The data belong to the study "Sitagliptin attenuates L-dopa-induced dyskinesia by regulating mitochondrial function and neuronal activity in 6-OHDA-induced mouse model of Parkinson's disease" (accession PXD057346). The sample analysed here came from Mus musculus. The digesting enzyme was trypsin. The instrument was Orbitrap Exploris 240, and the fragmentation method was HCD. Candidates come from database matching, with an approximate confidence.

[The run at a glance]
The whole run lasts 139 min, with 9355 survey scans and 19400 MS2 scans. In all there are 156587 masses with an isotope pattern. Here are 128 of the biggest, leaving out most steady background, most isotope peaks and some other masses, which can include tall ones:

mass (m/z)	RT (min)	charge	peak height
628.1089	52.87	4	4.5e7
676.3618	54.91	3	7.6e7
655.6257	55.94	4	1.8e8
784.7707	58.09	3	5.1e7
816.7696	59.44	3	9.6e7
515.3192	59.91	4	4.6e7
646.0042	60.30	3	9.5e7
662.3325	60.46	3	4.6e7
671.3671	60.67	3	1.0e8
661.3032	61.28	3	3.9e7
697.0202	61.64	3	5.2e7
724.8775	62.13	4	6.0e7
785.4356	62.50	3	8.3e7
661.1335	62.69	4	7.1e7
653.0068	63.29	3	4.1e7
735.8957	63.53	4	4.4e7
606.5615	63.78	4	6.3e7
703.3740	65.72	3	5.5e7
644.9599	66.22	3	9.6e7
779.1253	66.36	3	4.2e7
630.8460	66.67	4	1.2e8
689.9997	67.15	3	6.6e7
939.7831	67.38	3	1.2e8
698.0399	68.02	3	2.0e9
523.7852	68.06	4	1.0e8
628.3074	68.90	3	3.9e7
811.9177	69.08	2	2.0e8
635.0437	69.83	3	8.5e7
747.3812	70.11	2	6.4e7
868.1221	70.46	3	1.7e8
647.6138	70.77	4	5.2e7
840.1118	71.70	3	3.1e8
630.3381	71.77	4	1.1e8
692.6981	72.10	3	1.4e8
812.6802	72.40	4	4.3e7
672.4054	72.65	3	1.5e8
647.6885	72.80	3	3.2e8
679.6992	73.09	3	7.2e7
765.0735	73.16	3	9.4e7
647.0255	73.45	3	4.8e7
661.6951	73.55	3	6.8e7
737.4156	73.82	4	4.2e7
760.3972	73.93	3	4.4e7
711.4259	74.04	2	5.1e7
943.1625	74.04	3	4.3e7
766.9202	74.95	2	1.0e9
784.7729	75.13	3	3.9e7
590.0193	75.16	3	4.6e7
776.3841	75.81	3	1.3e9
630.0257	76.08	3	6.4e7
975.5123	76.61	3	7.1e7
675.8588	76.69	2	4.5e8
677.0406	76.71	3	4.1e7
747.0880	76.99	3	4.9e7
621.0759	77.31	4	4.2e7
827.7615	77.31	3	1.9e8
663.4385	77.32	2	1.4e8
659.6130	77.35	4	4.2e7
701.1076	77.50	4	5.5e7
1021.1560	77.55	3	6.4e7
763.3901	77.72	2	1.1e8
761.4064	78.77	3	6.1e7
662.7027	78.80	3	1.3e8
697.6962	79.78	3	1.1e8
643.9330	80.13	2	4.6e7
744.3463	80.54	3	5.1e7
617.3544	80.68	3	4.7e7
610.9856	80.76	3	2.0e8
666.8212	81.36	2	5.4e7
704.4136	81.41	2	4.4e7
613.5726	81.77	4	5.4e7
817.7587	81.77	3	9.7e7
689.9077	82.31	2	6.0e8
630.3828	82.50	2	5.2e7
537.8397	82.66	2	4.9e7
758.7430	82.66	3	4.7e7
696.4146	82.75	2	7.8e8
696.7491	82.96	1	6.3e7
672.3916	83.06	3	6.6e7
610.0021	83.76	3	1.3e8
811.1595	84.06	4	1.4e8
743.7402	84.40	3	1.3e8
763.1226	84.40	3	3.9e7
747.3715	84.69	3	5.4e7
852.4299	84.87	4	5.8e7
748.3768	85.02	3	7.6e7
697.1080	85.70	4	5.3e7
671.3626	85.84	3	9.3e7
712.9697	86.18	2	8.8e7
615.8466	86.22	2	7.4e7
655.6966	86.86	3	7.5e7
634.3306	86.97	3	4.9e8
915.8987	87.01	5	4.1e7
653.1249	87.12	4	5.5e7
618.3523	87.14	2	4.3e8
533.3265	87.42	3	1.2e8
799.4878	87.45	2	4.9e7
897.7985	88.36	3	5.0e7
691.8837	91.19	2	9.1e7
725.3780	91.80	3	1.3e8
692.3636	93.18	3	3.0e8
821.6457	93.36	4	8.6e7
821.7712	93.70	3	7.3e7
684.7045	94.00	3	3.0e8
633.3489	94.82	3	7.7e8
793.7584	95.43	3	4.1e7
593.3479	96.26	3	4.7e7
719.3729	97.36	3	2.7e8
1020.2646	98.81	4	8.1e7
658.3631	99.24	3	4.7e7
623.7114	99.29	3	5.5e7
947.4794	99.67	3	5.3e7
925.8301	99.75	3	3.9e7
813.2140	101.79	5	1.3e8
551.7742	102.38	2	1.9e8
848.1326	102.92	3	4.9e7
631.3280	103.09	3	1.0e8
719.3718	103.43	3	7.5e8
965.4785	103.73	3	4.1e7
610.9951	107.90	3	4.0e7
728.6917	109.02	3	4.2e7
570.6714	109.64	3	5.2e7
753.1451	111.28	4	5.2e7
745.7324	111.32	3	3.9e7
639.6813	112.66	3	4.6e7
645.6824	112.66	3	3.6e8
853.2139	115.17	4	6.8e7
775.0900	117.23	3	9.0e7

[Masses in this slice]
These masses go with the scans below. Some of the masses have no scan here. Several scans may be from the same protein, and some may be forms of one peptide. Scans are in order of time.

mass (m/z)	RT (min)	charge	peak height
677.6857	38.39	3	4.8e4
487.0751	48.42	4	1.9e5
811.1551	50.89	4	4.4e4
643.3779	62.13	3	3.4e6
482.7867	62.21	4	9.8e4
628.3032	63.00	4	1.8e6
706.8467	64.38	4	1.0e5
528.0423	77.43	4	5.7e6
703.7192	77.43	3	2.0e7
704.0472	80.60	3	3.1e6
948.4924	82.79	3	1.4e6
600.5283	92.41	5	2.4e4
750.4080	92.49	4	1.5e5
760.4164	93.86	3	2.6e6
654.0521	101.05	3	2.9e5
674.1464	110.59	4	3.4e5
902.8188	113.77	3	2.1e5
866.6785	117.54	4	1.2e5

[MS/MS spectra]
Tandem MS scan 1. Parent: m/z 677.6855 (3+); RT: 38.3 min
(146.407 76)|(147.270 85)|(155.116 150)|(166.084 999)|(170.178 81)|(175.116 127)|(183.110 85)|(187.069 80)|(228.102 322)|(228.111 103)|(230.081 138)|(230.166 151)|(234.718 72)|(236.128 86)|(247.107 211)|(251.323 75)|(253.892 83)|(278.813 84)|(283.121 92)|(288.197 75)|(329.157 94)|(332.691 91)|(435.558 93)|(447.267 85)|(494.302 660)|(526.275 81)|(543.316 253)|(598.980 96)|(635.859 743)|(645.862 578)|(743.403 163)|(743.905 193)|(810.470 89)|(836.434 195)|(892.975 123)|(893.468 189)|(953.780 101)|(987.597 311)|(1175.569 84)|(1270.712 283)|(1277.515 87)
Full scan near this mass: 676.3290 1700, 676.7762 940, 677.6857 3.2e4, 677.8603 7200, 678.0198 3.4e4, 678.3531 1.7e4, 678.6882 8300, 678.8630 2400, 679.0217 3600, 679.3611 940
Marked peaks: none made
Top candidate: unknown

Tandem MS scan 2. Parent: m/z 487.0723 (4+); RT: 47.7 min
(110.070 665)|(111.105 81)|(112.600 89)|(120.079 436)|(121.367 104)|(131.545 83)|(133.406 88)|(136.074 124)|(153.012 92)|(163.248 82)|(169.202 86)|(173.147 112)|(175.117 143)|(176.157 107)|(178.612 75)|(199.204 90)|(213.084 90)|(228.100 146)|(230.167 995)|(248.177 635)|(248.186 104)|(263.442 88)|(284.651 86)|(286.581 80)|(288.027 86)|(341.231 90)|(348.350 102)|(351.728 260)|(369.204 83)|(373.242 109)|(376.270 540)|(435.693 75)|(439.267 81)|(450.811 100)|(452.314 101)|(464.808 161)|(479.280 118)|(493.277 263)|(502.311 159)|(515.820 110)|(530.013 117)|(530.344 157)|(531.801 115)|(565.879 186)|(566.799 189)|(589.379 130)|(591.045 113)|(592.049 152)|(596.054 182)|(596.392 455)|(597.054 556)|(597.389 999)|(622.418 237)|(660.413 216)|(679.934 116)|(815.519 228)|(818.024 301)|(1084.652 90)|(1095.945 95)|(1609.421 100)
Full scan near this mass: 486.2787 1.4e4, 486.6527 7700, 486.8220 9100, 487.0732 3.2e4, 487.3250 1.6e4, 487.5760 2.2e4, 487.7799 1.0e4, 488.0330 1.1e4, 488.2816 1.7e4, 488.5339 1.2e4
Marked peaks:
  376.270 y1
  589.379 y3
  660.413 y4
  565.879 y6++
  622.418 y7++
  679.934 y8++
  351.728 b2++
  815.519 b3
  464.808 b4++
  230.167 cleaved tag
Top candidate: [TMT6plex]-K[TMT6plex]DLLK[TMT6plex]ANVK[TMT6plex] [near certain, 99%]
Protein: Malate dehydrogenase, cytoplasmic (Mdh1, P14152)

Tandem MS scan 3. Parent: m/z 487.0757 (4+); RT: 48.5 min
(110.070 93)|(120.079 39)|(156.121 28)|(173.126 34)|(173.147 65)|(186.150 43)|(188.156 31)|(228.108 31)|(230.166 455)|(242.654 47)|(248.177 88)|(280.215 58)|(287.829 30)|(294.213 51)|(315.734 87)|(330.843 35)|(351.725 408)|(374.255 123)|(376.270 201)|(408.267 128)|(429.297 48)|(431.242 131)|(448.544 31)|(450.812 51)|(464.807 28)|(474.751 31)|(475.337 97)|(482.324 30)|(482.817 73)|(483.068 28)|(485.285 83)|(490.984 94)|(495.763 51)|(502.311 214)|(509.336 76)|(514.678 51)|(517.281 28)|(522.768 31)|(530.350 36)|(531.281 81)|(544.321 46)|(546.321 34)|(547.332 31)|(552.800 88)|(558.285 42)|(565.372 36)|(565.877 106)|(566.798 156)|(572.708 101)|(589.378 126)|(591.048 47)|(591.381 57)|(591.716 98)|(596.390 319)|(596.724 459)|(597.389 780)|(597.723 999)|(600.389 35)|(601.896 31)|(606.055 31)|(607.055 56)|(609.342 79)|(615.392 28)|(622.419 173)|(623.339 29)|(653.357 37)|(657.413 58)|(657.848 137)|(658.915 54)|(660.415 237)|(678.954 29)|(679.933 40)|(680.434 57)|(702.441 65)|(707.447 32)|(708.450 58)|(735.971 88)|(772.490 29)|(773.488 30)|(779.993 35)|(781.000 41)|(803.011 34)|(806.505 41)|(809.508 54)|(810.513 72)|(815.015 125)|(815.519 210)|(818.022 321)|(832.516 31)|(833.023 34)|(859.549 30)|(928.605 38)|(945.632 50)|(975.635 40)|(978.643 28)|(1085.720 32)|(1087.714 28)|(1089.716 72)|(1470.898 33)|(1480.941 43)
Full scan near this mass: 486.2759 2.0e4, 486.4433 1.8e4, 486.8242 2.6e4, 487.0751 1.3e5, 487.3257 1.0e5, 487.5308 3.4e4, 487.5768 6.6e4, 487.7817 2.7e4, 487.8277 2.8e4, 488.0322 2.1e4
Same precursor as scan 2. Recurring here: scan 2's b3, b4++, y1, y3, y4, y6++, y7++ and y8++.
Marked peaks:
  376.270 y1
  475.337 y2
  589.378 y3
  660.415 y4
  509.336 y5++
  565.877 y6++
  622.419 y7++
  679.933 y8++
  294.213 b1++
  702.441 b2
  351.725 b2++
  815.519 b3
  408.267 b3++
  928.605 b4
  464.807 b4++
  678.954 b6++
  735.971 b7++
  490.984 b7+++
  482.817 precursor-NH3++++
  230.166 cleaved tag
  483.068 precursor-NH3++++ 13C
  680.434 y8++ 13C
Top candidate: [TMT6plex]-K[TMT6plex]DLLK[TMT6plex]ANVK[TMT6plex] [near certain, 99%]
Protein: Malate dehydrogenase, cytoplasmic (Mdh1, P14152)

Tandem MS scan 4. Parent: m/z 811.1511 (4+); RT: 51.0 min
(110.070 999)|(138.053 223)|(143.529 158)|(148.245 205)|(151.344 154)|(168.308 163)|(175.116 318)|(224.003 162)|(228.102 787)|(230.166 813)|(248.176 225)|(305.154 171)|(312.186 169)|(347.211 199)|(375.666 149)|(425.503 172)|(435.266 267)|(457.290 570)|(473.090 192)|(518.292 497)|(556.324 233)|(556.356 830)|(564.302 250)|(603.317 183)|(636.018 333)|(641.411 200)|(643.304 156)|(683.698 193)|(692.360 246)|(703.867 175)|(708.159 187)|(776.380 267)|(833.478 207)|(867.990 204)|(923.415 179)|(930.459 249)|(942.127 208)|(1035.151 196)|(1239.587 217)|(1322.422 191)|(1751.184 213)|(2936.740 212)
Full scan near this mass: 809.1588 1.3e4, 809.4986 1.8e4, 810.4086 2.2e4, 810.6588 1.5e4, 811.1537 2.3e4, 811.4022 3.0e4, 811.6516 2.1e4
Marked peaks:
  175.116 y1
  435.266 y3
  564.302 y4
  457.290 b2
  556.356 b3
  347.211 b4++
  518.292 b11+++
  833.478 b12++
  305.154 y2-NH3
  776.380 y6-CH4SO
  923.415 y7-CH4SO
  867.990 b13-H2O++
  110.070 immonium H
  230.166 cleaved tag
Top candidate: [TMT6plex]-NLVHSGATK[TMT6plex]GEISSTQDAM[Oxidation]M[Oxidation]EEIFR [very likely, 90%]
Protein: Bleomycin hydrolase (Blmh, Q8R016)

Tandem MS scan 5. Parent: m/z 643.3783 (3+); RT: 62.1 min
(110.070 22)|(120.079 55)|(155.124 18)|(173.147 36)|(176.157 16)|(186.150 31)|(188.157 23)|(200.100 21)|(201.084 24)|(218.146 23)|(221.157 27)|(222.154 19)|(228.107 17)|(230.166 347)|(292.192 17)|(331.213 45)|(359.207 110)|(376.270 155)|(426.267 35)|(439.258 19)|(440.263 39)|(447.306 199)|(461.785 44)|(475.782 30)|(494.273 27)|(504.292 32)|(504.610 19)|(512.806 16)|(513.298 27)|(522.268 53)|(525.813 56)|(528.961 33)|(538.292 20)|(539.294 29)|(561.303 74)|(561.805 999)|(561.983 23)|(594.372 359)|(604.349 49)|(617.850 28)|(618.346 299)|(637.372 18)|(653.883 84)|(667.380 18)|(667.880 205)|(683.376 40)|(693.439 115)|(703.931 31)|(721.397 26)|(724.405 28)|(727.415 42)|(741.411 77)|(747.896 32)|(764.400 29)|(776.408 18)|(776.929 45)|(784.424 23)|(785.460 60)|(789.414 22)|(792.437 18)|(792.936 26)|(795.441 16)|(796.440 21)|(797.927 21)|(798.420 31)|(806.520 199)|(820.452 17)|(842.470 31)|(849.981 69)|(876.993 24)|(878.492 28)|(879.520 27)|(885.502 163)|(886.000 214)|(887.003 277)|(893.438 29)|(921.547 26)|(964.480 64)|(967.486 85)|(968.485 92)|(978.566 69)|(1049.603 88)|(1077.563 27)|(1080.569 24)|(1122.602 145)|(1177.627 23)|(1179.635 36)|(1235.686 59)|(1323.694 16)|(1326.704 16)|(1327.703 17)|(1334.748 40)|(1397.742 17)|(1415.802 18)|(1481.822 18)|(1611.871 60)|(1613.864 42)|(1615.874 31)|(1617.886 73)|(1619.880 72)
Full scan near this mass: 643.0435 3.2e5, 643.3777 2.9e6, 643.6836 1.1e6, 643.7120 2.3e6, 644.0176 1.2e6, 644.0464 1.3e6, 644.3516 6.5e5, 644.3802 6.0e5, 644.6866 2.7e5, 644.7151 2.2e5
Marked peaks:
  376.270 y1
  447.306 y2
  594.372 y3
  693.439 y4
  806.520 y5
  921.547 y6
  978.566 y7
  1049.603 y8
  703.931 y9++
  785.460 y10++
  359.207 b1
  522.268 b2
  879.520 b3
  440.263 b3++
  475.782 b4++
  504.292 b5++
  1122.602 b6
  561.805 b6++
  1235.686 b7
  618.346 b7++
  1334.748 b8
  667.880 b8++
  1481.822 b9
  741.411 b9++
  776.929 b10++
  331.213 a1
  494.273 a2
  637.372 precursor-H2O+++
  120.079 immonium F
  230.166 cleaved tag
Top candidate: [TMT6plex]-EYK[TMT6plex]AGDLVFAK[TMT6plex] [near certain, 99%]
Protein: Hepatoma-derived growth factor-related protein 3 (Hdgfl3, Q9JMG7)

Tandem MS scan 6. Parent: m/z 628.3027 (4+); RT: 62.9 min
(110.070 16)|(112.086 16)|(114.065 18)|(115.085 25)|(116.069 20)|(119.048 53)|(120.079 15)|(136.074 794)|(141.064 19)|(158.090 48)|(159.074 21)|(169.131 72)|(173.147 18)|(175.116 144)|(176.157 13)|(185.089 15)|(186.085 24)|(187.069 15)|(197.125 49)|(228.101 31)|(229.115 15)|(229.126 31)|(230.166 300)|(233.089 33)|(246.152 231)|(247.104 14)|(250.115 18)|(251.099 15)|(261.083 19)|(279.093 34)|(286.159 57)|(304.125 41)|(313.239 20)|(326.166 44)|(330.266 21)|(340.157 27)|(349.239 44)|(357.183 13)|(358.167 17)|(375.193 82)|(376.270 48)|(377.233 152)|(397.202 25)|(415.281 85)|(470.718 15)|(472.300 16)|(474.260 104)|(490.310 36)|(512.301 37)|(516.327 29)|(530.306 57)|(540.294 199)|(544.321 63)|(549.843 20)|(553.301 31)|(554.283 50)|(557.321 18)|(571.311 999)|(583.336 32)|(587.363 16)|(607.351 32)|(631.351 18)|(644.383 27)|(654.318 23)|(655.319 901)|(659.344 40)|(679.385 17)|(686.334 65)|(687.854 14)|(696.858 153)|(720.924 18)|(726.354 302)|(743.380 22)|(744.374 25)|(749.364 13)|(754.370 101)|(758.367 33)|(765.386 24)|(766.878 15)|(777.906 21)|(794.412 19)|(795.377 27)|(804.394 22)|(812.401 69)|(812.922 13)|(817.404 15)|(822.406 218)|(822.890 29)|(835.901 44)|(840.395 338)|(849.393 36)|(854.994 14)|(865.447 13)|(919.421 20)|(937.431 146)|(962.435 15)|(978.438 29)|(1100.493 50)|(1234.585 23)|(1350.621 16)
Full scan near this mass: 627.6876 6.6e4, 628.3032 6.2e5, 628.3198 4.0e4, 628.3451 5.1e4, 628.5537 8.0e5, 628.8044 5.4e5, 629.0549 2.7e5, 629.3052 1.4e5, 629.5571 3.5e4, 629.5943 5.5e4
Marked peaks:
  175.116 y1
  246.152 y2
  375.193 y3
  474.260 y4
  571.311 y5
  286.159 y5++
  686.334 y6
  849.393 y7
  978.438 y8
  696.858 y10++
  754.370 y11++
  835.901 y12++
  377.233 b1
  540.294 b2
  655.319 b3
  726.354 b4
  840.395 b5
  766.878 b9++
  158.090 y1-NH3
  229.126 y2-NH3
  357.183 y3-H2O
  358.167 y3-NH3
  553.301 y5-H2O
  554.283 y5-NH3
  659.344 y9-H2O++
  687.854 y10-H2O++
  758.367 b9-NH3++
  822.890 b10-NH3++
  349.239 a1
  512.301 a2
  812.401 a5
  159.074 internal DA-CO
  169.131 internal PV-CO
  186.085 internal AN
  187.069 internal DA
  197.125 internal PV
  229.115 internal VE
  251.099 internal YD-CO
  279.093 internal YD
  326.166 internal PVE
  397.202 internal PVEA
  415.281 internal GK[TMT6plex]
  530.306 internal DGK[TMT6plex]
  544.321 internal GK[TMT6plex]E
  765.386 internal K[TMT6plex]EYD
  112.086 immonium R-NH3
  120.079 immonium F
  136.074 immonium Y
  230.166 cleaved tag
Top candidate: [TMT6plex]-FYDANYDGK[TMT6plex]EYDPVEAR [near certain, 99%]
Protein: Microtubule-associated protein RP/EB family member 2 (Mapre2, Q8R001)

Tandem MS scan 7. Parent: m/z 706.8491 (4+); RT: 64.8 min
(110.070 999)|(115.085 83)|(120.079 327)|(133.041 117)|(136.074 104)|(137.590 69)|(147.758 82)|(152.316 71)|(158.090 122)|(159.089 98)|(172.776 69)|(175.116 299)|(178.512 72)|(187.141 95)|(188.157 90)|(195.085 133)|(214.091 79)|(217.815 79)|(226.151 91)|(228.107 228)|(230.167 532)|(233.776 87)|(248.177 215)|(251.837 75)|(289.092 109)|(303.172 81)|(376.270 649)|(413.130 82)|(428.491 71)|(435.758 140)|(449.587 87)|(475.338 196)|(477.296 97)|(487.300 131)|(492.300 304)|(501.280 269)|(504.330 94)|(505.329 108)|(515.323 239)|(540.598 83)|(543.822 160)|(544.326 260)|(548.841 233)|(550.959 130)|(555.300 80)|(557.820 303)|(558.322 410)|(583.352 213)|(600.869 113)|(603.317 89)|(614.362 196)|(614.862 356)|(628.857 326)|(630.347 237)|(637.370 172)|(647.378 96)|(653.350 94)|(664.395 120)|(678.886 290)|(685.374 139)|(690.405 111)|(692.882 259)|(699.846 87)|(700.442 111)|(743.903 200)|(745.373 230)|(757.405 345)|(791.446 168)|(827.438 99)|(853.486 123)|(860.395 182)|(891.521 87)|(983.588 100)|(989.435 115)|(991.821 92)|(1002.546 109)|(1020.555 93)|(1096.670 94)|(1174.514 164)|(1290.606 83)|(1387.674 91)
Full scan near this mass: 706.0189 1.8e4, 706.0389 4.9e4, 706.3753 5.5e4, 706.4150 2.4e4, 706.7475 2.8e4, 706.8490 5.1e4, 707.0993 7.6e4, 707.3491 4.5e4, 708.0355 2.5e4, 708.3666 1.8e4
Marked peaks:
  175.116 y1
  303.172 y2
  515.323 y4
  630.347 y5
  745.373 y6
  860.395 y7
  989.435 y8
  1174.514 y10
  435.758 b5++
  983.588 b6
  492.300 b6++
  1096.670 b7
  548.841 b7++
  628.857 b8++
  692.882 b9++
  757.405 b10++
  550.959 b11+++
  158.090 y1-NH3
  853.486 b5-NH3
  110.070 immonium H
  133.041 immonium C(cam)
  230.167 cleaved tag
Top candidate: [TMT6plex]-LREIELLC[Carbamidomethyl]QEHGQEN[Deamidated]DDLVQR [near certain, 99%]
Protein: Microtubule-associated protein RP/EB family member 2 (Mapre2, Q8R001)

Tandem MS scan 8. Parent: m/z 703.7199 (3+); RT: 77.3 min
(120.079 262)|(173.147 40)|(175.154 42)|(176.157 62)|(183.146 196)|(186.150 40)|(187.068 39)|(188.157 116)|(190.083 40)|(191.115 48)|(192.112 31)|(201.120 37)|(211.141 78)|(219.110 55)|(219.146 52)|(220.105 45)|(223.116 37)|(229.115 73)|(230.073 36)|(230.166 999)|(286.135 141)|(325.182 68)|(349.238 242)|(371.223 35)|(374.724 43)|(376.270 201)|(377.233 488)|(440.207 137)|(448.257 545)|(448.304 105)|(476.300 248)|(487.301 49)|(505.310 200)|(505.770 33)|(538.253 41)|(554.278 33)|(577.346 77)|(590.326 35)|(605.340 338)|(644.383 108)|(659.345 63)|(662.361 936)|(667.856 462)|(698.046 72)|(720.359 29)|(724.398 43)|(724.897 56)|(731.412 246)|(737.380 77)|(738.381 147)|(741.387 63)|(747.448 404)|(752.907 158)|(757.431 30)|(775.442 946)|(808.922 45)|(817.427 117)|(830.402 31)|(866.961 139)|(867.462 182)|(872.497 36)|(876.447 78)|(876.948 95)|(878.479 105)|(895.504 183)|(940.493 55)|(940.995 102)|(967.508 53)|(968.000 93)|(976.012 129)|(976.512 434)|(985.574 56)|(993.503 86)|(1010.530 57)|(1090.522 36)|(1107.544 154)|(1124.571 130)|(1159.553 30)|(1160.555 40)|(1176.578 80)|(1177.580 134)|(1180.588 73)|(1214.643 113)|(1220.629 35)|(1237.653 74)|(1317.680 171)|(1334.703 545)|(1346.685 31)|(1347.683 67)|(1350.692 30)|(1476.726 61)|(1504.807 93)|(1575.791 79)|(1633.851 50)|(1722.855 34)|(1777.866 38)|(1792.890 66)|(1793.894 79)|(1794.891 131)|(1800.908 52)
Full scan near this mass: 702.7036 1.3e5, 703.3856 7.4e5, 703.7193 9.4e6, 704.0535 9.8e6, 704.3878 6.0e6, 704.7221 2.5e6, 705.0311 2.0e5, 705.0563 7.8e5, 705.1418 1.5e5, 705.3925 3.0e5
Marked peaks:
  376.270 y1
  505.310 y2
  374.724 y4++
  895.504 y5
  448.257 y5++
  1010.530 y6
  505.770 y6++
  1124.571 y7
  1237.653 y8
  1334.703 y9
  667.856 y9++
  724.398 y10++
  1504.807 y11
  752.907 y11++
  1633.851 y12
  817.427 y12++
  866.961 y13++
  377.233 b1
  476.300 b2
  605.340 b3
  662.361 b4
  775.442 b5
  872.497 b6
  985.574 b7
  1214.643 b9
  487.301 y2-H2O
  644.383 y3-NH3
  731.412 y4-NH3
  878.479 y5-NH3
  993.503 y6-NH3
  1107.544 y7-NH3
  554.278 y7-NH3++
  1220.629 y8-NH3
  1317.680 y9-NH3
  659.345 y9-NH3++
  808.922 y12-NH3++
  757.431 b5-H2O
  349.238 a1
  448.304 a2
  577.346 a3
  747.448 a5
  698.046 precursor-NH3+++
  183.146 internal LP-CO
  187.068 internal EG
  201.120 internal VE-CO
  211.141 internal LP
  229.115 internal VE
  230.073 internal ND
  286.135 internal VEG
  325.182 internal PIN
  440.207 internal PIND
  120.079 immonium F
  230.166 cleaved tag
  724.897 y10++ 13C
  867.462 y13++ 13C
Top candidate: [TMT6plex]-FVEGLPINDFSREK[TMT6plex] [near certain, 99%]
Protein: Malate dehydrogenase, cytoplasmic (Mdh1, P14152)

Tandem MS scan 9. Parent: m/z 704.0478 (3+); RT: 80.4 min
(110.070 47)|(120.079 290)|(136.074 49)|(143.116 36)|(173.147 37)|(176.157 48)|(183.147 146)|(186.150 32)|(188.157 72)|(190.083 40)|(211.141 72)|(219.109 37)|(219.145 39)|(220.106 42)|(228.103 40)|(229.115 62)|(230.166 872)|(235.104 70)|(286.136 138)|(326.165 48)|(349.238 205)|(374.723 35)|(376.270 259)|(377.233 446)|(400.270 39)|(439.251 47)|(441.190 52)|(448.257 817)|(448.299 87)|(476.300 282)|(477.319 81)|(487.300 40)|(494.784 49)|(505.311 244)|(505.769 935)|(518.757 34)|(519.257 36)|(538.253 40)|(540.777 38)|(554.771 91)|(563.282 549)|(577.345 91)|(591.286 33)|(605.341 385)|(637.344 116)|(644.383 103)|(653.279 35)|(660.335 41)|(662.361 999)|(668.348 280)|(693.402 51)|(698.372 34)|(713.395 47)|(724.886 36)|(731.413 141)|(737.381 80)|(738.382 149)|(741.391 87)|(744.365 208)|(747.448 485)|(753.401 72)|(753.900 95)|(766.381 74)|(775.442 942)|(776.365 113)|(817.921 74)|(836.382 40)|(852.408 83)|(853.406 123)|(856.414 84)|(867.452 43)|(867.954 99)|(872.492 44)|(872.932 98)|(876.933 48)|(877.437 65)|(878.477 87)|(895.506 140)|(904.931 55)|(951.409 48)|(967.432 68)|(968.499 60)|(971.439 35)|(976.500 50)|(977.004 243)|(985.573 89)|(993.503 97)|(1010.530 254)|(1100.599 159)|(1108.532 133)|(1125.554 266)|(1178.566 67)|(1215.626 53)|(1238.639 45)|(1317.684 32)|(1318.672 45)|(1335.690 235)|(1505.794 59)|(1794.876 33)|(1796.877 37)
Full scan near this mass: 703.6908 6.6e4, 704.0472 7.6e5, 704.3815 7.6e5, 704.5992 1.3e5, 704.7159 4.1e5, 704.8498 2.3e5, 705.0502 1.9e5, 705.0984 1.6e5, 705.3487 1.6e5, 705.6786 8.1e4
Compared with scan 8, the neutral mass is about 0.98 Da heavier. The peaks in common include that scan's b7, y1, y2, y4++, y5, y5++, y6 and y6++. Moved by the same mass, divided by the ion's charge: scan 8's b9 to 1215.626, y7 to 1125.554, y8 to 1238.639, y9 to 1335.690, y9++ to 668.348.
Marked peaks:
  376.270 y1
  505.311 y2
  374.723 y4++
  895.506 y5
  448.257 y5++
  1010.530 y6
  505.769 y6++
  1125.554 y7
  563.282 y7++
  1238.639 y8
  1335.690 y9
  668.348 y9++
  724.886 y10++
  1505.794 y11
  753.401 y11++
  817.921 y12++
  867.452 y13++
  377.233 b1
  476.300 b2
  605.341 b3
  662.361 b4
  775.442 b5
  872.492 b6
  985.573 b7
  1100.599 b8
  1215.626 b9
  487.300 y2-H2O
  644.383 y3-NH3
  731.413 y4-NH3
  878.477 y5-NH3
  439.251 y5-H2O++
  993.503 y6-NH3
  1108.532 y7-NH3
  554.771 y7-NH3++
  1317.684 y9-H2O
  1318.672 y9-NH3
  349.238 a1
  577.345 a3
  747.448 a5
  698.372 precursor-NH3+++
  183.147 internal LP-CO
  211.141 internal LP
  229.115 internal VE
  235.104 internal FS
  286.136 internal VEG
  326.165 internal PIN[Deamidated]
  441.190 internal PIN[Deamidated]D
  120.079 immonium F
  230.166 cleaved tag
  753.900 y11++ 13C
Top candidate: [TMT6plex]-FVEGLPIN[Deamidated]DFSREK[TMT6plex] [near certain, 99%]
Protein: Malate dehydrogenase, cytoplasmic (Mdh1, P14152)

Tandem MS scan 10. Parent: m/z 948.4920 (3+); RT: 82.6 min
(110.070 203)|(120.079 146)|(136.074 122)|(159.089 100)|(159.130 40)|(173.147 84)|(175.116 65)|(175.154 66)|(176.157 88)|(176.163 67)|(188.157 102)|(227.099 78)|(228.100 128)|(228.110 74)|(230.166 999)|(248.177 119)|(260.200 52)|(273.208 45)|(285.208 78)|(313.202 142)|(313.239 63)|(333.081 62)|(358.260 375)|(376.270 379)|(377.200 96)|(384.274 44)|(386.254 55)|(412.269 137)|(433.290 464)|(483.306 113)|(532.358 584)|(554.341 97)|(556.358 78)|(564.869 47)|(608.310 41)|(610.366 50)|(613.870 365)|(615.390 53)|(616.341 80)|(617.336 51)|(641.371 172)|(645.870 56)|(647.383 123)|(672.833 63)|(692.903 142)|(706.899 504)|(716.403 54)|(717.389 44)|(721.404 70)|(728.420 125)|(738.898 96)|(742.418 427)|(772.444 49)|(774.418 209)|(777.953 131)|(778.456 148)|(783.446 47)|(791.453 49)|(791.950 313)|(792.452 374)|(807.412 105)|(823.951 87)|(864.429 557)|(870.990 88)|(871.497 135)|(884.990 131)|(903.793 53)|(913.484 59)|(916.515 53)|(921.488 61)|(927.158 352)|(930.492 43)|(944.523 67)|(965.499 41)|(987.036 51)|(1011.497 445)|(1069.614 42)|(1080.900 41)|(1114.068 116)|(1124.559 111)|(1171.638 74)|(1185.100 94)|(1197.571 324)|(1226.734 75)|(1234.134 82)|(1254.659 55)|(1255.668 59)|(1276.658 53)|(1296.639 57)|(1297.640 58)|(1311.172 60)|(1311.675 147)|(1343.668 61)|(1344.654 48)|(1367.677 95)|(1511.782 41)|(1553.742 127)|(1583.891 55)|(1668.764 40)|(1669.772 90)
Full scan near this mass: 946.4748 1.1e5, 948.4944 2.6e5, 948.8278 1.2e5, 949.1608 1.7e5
Marked peaks:
  376.270 y1
  433.290 y2
  532.358 y3
  647.383 y4
  807.412 y5
  864.429 y6
  1011.497 y7
  1197.571 y8
  1296.639 y9
  1367.677 y10
  1553.742 y12
  1668.764 y13
  1234.134 y19++
  377.200 b1
  645.870 b8++
  738.898 b10++
  774.418 b11++
  823.951 b12++
  358.260 y1-H2O
  412.269 b2-CH4SO
  483.306 b3-CH4SO
  554.341 b4-CH4SO
  641.371 b5-CH4SO
  1226.734 b8-CH4SO
  927.158 precursor-CH4SO+++
  333.081 internal GC[Carbamidomethyl]D
  120.079 immonium F
  159.089 immonium W
  230.166 cleaved tag
  1297.640 y9 13C
Top candidate: [TMT6plex]-M[Oxidation]VAASIK[TMT6plex]DGEAVWFGC[Carbamidomethyl]DVGK[TMT6plex] [near certain, 99%]
Protein: Bleomycin hydrolase (Blmh, Q8R016)

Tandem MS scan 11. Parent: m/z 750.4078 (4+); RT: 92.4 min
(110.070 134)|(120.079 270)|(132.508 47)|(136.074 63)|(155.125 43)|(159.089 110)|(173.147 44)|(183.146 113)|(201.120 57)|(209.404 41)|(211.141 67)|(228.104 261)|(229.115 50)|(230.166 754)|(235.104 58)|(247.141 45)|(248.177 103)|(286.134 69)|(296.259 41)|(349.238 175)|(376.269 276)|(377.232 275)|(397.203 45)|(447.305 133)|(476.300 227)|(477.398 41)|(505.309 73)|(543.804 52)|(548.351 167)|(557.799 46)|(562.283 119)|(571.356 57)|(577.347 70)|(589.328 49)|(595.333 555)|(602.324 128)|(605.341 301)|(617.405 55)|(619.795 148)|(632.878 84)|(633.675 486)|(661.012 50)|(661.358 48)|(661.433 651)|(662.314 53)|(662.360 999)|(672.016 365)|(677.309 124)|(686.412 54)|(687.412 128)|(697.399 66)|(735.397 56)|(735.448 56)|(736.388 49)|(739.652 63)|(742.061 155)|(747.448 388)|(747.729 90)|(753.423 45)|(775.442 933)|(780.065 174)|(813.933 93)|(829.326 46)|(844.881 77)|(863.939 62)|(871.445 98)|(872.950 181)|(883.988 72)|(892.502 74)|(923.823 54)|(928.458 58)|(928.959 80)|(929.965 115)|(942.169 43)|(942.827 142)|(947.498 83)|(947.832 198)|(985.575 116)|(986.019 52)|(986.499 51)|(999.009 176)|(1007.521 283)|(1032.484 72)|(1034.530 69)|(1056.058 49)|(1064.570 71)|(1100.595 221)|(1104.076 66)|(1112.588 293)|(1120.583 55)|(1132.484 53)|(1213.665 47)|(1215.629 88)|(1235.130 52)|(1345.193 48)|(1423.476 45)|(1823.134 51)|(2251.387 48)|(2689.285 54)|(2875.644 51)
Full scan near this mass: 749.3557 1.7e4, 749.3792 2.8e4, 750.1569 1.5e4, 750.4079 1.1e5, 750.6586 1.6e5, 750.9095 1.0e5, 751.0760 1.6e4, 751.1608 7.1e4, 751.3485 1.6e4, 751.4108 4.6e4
Against scan 9, this peptide measures about 888.48 Da heavier. Shared peaks include that scan's b2, b3, b4, b5, b7, b8, b9 and y1. Shifted by that mass, divided by the ion's charge: scan 9's y5++ to 892.502 (y11++ here), y7++ to 1007.521 (y13++ here), y9++ to 1112.588 (y15++ here).
Marked peaks:
  376.269 y1
  447.305 y2
  548.351 y3
  661.433 y4
  632.878 y7++
  697.399 y8++
  892.502 y11++
  595.333 y11+++
  633.675 y12+++
  1007.521 y13++
  672.016 y13+++
  1112.588 y15++
  742.061 y15+++
  377.232 b1
  476.300 b2
  605.341 b3
  662.360 b4
  775.442 b5
  985.575 b7
  1100.595 b8
  1215.629 b9
  780.065 b16+++
  883.988 y11-NH3++
  999.009 y13-NH3++
  1104.076 y15-NH3++
  349.238 a1
  577.347 a3
  747.448 a5
  183.146 internal LP-CO
  201.120 internal VE-CO
  211.141 internal LP
  229.115 internal VE
  235.104 internal FS
  286.134 internal VEG
  397.203 internal EGLP
  120.079 immonium F
  230.166 cleaved tag
Top candidate: [TMT6plex]-FVEGLPIN[Deamidated]DFSREK[TMT6plex]MDLTAK[TMT6plex] [near certain, 98%]
Protein: Malate dehydrogenase, cytoplasmic (Mdh1, P14152)

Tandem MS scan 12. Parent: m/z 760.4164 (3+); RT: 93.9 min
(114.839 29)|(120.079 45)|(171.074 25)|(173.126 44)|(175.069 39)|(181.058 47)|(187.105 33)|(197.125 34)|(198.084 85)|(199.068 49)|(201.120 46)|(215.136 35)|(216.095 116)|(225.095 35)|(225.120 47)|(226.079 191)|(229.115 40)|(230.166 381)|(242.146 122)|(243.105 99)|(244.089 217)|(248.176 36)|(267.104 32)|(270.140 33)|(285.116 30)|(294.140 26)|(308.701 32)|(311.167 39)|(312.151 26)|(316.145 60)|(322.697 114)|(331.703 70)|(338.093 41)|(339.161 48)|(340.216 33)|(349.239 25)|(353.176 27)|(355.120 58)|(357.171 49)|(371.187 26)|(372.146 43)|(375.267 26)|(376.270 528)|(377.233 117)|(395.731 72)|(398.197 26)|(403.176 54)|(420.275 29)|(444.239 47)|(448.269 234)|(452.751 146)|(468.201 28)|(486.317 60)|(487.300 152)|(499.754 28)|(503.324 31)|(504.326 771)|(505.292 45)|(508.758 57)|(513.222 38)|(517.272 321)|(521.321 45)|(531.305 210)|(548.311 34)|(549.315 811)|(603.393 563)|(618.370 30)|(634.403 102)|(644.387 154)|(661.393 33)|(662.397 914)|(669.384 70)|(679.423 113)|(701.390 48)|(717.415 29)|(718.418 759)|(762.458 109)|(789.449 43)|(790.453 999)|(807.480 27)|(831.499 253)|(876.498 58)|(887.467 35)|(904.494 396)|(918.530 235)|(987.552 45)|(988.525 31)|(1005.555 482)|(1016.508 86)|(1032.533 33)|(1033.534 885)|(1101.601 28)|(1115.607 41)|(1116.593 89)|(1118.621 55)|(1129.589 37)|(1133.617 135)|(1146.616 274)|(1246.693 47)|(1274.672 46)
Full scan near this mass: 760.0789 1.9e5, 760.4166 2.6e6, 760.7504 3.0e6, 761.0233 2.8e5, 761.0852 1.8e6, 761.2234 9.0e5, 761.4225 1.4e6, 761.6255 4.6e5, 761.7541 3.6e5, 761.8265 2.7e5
Marked peaks:
  376.270 y1
  504.326 y2
  603.393 y3
  718.418 y4
  831.499 y5
  918.530 y6
  1005.555 y7
  1133.617 y8
  1246.693 y9
  377.233 b1
  448.269 b2
  549.315 b3
  662.397 b4
  790.453 b5
  904.494 b6
  1033.534 b7
  1146.616 b8
  1274.672 b9
  486.317 y2-H2O
  487.300 y2-NH3
  701.390 y4-NH3
  987.552 y7-H2O
  1115.607 y8-H2O
  1116.593 y8-NH3
  531.305 b3-H2O
  644.387 b4-H2O
  887.467 b6-NH3
  1016.508 b7-NH3
  1129.589 b8-NH3
  349.239 a1
  420.275 a2
  521.321 a3
  634.403 a4
  762.458 a5
  876.498 a6
  1118.621 a8
  173.126 internal SL-CO
  175.069 internal SS
  197.125 internal TL-H2O
  198.084 internal QS-H2O
  201.120 internal SL
  215.136 internal TL
  216.095 internal QS
  226.079 internal NE-H2O
  229.115 internal LD
  242.146 internal LQ
  243.105 internal QN
  244.089 internal NE
  316.145 internal SLD
  339.161 internal NEL-H2O
  353.176 internal ELQ-H2O
  357.171 internal NEL
  371.187 internal ELQ
  372.146 internal QNE
  403.176 internal SSLD
  120.079 immonium F
  230.166 cleaved tag
Top candidate: [TMT6plex]-FATLQNELQSSLDVQK[TMT6plex] [near certain, 99%]
Protein: Solute carrier family 53 member 1 (Xpr1, Q9Z0U0)

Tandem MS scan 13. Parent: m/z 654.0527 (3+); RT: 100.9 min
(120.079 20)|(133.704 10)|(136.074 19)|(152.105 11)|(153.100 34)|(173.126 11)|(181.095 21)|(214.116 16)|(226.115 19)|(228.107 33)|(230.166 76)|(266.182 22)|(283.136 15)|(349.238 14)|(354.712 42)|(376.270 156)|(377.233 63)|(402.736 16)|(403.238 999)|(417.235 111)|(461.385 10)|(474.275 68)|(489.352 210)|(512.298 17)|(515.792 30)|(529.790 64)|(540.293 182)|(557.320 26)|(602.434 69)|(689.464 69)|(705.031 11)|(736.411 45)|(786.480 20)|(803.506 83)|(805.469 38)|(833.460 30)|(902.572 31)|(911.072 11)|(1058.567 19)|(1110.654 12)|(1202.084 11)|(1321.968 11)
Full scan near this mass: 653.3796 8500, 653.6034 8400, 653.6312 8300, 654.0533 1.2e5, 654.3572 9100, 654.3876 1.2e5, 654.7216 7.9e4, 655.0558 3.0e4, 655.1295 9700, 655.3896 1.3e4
Marked peaks:
  376.270 y1
  489.352 y2
  602.434 y3
  689.464 y4
  803.506 y5
  902.572 y6
  377.233 b1
  540.293 b2
  736.411 b4
  833.460 b5
  1058.567 b7
  786.480 y5-NH3
  1110.654 y8-NH3
  349.238 a1
  512.298 a2
  805.469 a5
  120.079 immonium F
  136.074 immonium Y
  230.166 cleaved tag
Top candidate: [TMT6plex]-FYLT[Dehydrated]PPQVNSILK[TMT6plex] [very likely, 90%]
Protein: [Pyruvate dehydrogenase [acetyl-transferring]]-phosphatase 1, mitochondrial (Pdp1, Q3UV70)

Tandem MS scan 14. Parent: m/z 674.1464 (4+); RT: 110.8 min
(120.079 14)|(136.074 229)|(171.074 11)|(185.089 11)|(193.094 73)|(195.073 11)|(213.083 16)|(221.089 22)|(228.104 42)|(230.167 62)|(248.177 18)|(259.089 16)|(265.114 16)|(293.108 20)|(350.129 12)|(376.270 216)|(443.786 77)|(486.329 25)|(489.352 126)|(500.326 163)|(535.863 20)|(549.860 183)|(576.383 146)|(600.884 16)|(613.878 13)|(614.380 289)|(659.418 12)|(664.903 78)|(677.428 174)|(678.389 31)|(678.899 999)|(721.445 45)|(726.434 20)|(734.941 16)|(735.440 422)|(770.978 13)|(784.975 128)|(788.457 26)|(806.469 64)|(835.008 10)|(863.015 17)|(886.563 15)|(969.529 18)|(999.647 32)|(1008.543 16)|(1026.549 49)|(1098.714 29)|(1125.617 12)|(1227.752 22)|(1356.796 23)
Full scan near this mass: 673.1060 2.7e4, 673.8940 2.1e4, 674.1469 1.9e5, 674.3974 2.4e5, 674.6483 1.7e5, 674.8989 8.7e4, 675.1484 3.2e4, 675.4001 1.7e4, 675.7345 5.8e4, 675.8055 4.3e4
Marked peaks:
  376.270 y1
  489.352 y2
  576.383 y3
  677.428 y4
  806.469 y5
  969.529 y6
  1026.549 y7
  1125.617 y8
  886.563 b4
  443.786 b4++
  999.647 b5
  500.326 b5++
  1098.714 b6
  549.860 b6++
  1227.752 b7
  614.380 b7++
  1356.796 b8
  678.899 b8++
  735.440 b9++
  784.975 b10++
  863.015 b12++
  659.418 y4-H2O
  788.457 y5-H2O
  1008.543 y7-H2O
  726.434 b9-H2O++
  193.094 internal GY-CO
  221.089 internal GY
  259.089 internal EE
  265.114 internal YE-CO
  293.108 internal YE
  350.129 internal GYE
  136.074 immonium Y
  230.167 cleaved tag
Top candidate: [TMT6plex]-EK[TMT6plex]VAIVEELVVGYETSLK[TMT6plex] [near certain, 98%]
Protein: N-alpha-acetyltransferase 15, NatA auxiliary subunit (Naa15, Q80UM3)

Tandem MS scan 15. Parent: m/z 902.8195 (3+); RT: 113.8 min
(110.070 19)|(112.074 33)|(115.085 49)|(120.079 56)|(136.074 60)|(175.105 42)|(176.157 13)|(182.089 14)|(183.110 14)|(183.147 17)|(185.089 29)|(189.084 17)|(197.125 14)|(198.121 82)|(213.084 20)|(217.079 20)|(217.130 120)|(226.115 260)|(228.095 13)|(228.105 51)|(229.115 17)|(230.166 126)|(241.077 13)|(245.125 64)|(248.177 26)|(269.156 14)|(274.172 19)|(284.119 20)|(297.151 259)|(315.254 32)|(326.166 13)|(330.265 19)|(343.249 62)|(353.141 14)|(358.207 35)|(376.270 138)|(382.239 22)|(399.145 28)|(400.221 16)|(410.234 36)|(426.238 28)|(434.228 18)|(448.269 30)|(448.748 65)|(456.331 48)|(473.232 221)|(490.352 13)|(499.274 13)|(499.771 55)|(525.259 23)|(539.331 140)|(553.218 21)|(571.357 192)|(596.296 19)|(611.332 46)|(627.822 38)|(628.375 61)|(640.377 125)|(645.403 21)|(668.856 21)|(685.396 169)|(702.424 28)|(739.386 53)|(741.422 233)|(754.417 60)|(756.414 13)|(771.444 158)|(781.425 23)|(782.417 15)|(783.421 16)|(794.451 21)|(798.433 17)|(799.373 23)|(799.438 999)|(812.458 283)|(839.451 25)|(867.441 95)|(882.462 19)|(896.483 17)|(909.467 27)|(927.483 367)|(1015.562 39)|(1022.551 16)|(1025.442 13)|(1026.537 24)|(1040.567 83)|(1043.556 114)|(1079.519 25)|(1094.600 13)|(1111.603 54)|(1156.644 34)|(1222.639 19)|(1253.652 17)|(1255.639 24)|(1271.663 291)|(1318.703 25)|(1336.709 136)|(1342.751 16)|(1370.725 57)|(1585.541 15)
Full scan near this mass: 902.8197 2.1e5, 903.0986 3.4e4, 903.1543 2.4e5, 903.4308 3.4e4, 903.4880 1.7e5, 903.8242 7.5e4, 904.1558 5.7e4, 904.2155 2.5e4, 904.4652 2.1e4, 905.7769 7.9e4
Marked peaks:
  376.270 y1
  539.331 y2
  640.377 y3
  741.422 y4
  812.458 y5
  927.483 y6
  1040.567 y7
  1111.603 y8
  1336.709 y10
  668.856 y10++
  343.249 b1
  456.331 b2
  571.357 b3
  628.375 b4
  685.396 b5
  799.438 b6
  896.483 b7
  1043.556 b8
  1156.644 b9
  1271.663 b10
  1370.725 b11
  794.451 y5-H2O
  909.467 y6-H2O
  1022.551 y7-H2O
  1222.639 y9-NH3
  611.332 y9-H2O++
  1318.703 y10-H2O
  781.425 b6-H2O
  782.417 b6-NH3
  1026.537 b8-NH3
  1253.652 b10-H2O
  315.254 a1
  771.444 a6
  1015.562 a8
  197.125 internal VP
  198.121 internal PQ-CO
  217.130 internal PF-CO
  226.115 internal PQ
  229.115 internal LD
  245.125 internal PF
  297.151 internal PQA
  358.207 internal PFL
  410.234 internal PQAL
  473.232 internal PFLD
  525.259 internal PQALN[Deamidated]
  596.296 internal PQALN[Deamidated]A
  120.079 immonium F
  136.074 immonium Y
  230.166 cleaved tag
Top candidate: [TMT6plex]-ILDGGNPFLDVPQALN[Deamidated]ATTYK[TMT6plex] [near certain, 99%]
Protein: PH and SEC7 domain-containing protein 2 (Psd2, Q6P1I6)

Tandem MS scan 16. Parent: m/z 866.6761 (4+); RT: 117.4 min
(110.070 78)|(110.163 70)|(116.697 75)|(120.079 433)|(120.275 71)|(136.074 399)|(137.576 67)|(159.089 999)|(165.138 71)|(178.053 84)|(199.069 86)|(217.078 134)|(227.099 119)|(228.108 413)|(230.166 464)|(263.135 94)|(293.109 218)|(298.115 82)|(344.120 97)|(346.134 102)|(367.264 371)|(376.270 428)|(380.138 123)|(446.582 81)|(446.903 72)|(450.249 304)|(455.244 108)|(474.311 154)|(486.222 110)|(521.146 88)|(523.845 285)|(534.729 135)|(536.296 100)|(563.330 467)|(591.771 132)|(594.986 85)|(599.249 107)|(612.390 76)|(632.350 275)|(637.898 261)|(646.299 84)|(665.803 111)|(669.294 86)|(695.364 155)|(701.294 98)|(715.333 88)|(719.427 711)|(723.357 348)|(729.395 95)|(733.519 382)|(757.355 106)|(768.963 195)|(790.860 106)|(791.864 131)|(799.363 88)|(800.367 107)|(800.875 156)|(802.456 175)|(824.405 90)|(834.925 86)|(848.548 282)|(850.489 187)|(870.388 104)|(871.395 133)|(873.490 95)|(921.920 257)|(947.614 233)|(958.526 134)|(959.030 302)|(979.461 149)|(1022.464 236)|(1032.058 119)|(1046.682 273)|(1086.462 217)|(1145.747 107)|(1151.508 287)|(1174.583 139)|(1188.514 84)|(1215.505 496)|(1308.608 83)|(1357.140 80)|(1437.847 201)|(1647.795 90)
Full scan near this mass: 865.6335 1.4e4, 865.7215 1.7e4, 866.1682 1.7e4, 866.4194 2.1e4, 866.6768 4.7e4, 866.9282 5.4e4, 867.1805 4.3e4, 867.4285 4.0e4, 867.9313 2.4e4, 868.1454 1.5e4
Marked peaks:
  376.270 y1
  733.519 y2
  367.264 y2++
  848.548 y3
  947.614 y4
  474.311 y4++
  1046.682 y5
  523.845 y5++
  1145.747 y6
  637.898 y7++
  1437.847 y8
  719.427 y8++
  768.963 y9++
  850.489 y10++
  958.526 y12++
  1032.058 y13++
  450.249 b2
  563.330 b3
  723.357 b4
  870.388 b5
  1086.462 b7
  1215.505 b8
  1022.464 b7-CH4SO
  1151.508 b8-CH4SO
  695.364 a4
  199.069 internal TD-H2O
  217.078 internal TD
  263.135 internal YV
  293.109 internal EY
  380.138 internal SEY
  120.079 immonium F
  136.074 immonium Y
  159.089 immonium W
  230.166 cleaved tag
  959.030 y12++ 13C
Top candidate: [TMT6plex]-GYLC[Carbamidomethyl]M[Oxidation]TDEWFSEYVYEVVVDK[TMT6plex]K[TMT6plex] [near certain, 99%]
Protein: Bleomycin hydrolase (Blmh, Q8R016)

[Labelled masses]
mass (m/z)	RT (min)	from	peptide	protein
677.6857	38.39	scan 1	unknown	-
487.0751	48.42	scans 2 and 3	[TMT6plex]-K[TMT6plex]DLLK[TMT6plex]ANVK[TMT6plex]	Mdh1
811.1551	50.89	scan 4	[TMT6plex]-NLVHSGATK[TMT6plex]GEISSTQDAM[Oxidation]M[Oxidation]EEIFR	Blmh
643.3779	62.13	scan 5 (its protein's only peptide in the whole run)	[TMT6plex]-EYK[TMT6plex]AGDLVFAK[TMT6plex]	Hdgfl3 (rests on one peptide)
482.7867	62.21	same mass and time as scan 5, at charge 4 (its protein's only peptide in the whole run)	[TMT6plex]-EYK[TMT6plex]AGDLVFAK[TMT6plex]	Hdgfl3 (rests on one peptide)
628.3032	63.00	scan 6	[TMT6plex]-FYDANYDGK[TMT6plex]EYDPVEAR	Mapre2
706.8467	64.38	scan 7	[TMT6plex]-LREIELLC[Carbamidomethyl]QEHGQEN[Deamidated]DDLVQR	Mapre2
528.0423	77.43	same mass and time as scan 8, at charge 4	[TMT6plex]-FVEGLPINDFSREK[TMT6plex]	Mdh1
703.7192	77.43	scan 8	[TMT6plex]-FVEGLPINDFSREK[TMT6plex]	Mdh1
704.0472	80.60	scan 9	[TMT6plex]-FVEGLPIN[Deamidated]DFSREK[TMT6plex]	Mdh1
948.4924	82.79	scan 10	[TMT6plex]-M[Oxidation]VAASIK[TMT6plex]DGEAVWFGC[Carbamidomethyl]DVGK[TMT6plex]	Blmh
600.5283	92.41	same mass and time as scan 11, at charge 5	[TMT6plex]-FVEGLPIN[Deamidated]DFSREK[TMT6plex]MDLTAK[TMT6plex]	Mdh1
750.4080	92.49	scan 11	[TMT6plex]-FVEGLPIN[Deamidated]DFSREK[TMT6plex]MDLTAK[TMT6plex]	Mdh1
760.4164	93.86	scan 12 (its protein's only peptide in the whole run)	[TMT6plex]-FATLQNELQSSLDVQK[TMT6plex]	Xpr1 (rests on one peptide)
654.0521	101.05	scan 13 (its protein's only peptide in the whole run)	[TMT6plex]-FYLT[Dehydrated]PPQVNSILK[TMT6plex]	Pdp1 (rests on one peptide)
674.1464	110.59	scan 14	[TMT6plex]-EK[TMT6plex]VAIVEELVVGYETSLK[TMT6plex]	Naa15
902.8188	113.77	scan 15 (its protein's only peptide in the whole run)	[TMT6plex]-ILDGGNPFLDVPQALN[Deamidated]ATTYK[TMT6plex]	Psd2 (rests on one peptide)
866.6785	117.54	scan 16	[TMT6plex]-GYLC[Carbamidomethyl]M[Oxidation]TDEWFSEYVYEVVVDK[TMT6plex]K[TMT6plex]	Blmh

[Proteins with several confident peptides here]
- Scans 2, 3, 8, 9 and 11: 3 peptides of Malate dehydrogenase, cytoplasmic (Mdh1, P14152). These scans cover residues 99-107 and 299-318 of its 334 residues.
- Scans 4, 10 and 16: 3 peptides of Bleomycin hydrolase (Blmh, Q8R016). These scans cover residues 194-218, 311-330 and 406-427 of its 455 residues.
- Scans 6 and 7: 2 peptides of Microtubule-associated protein RP/EB family member 2 (Mapre2, Q8R001). These scans cover residues 156-172 and 271-291 of its 326 residues.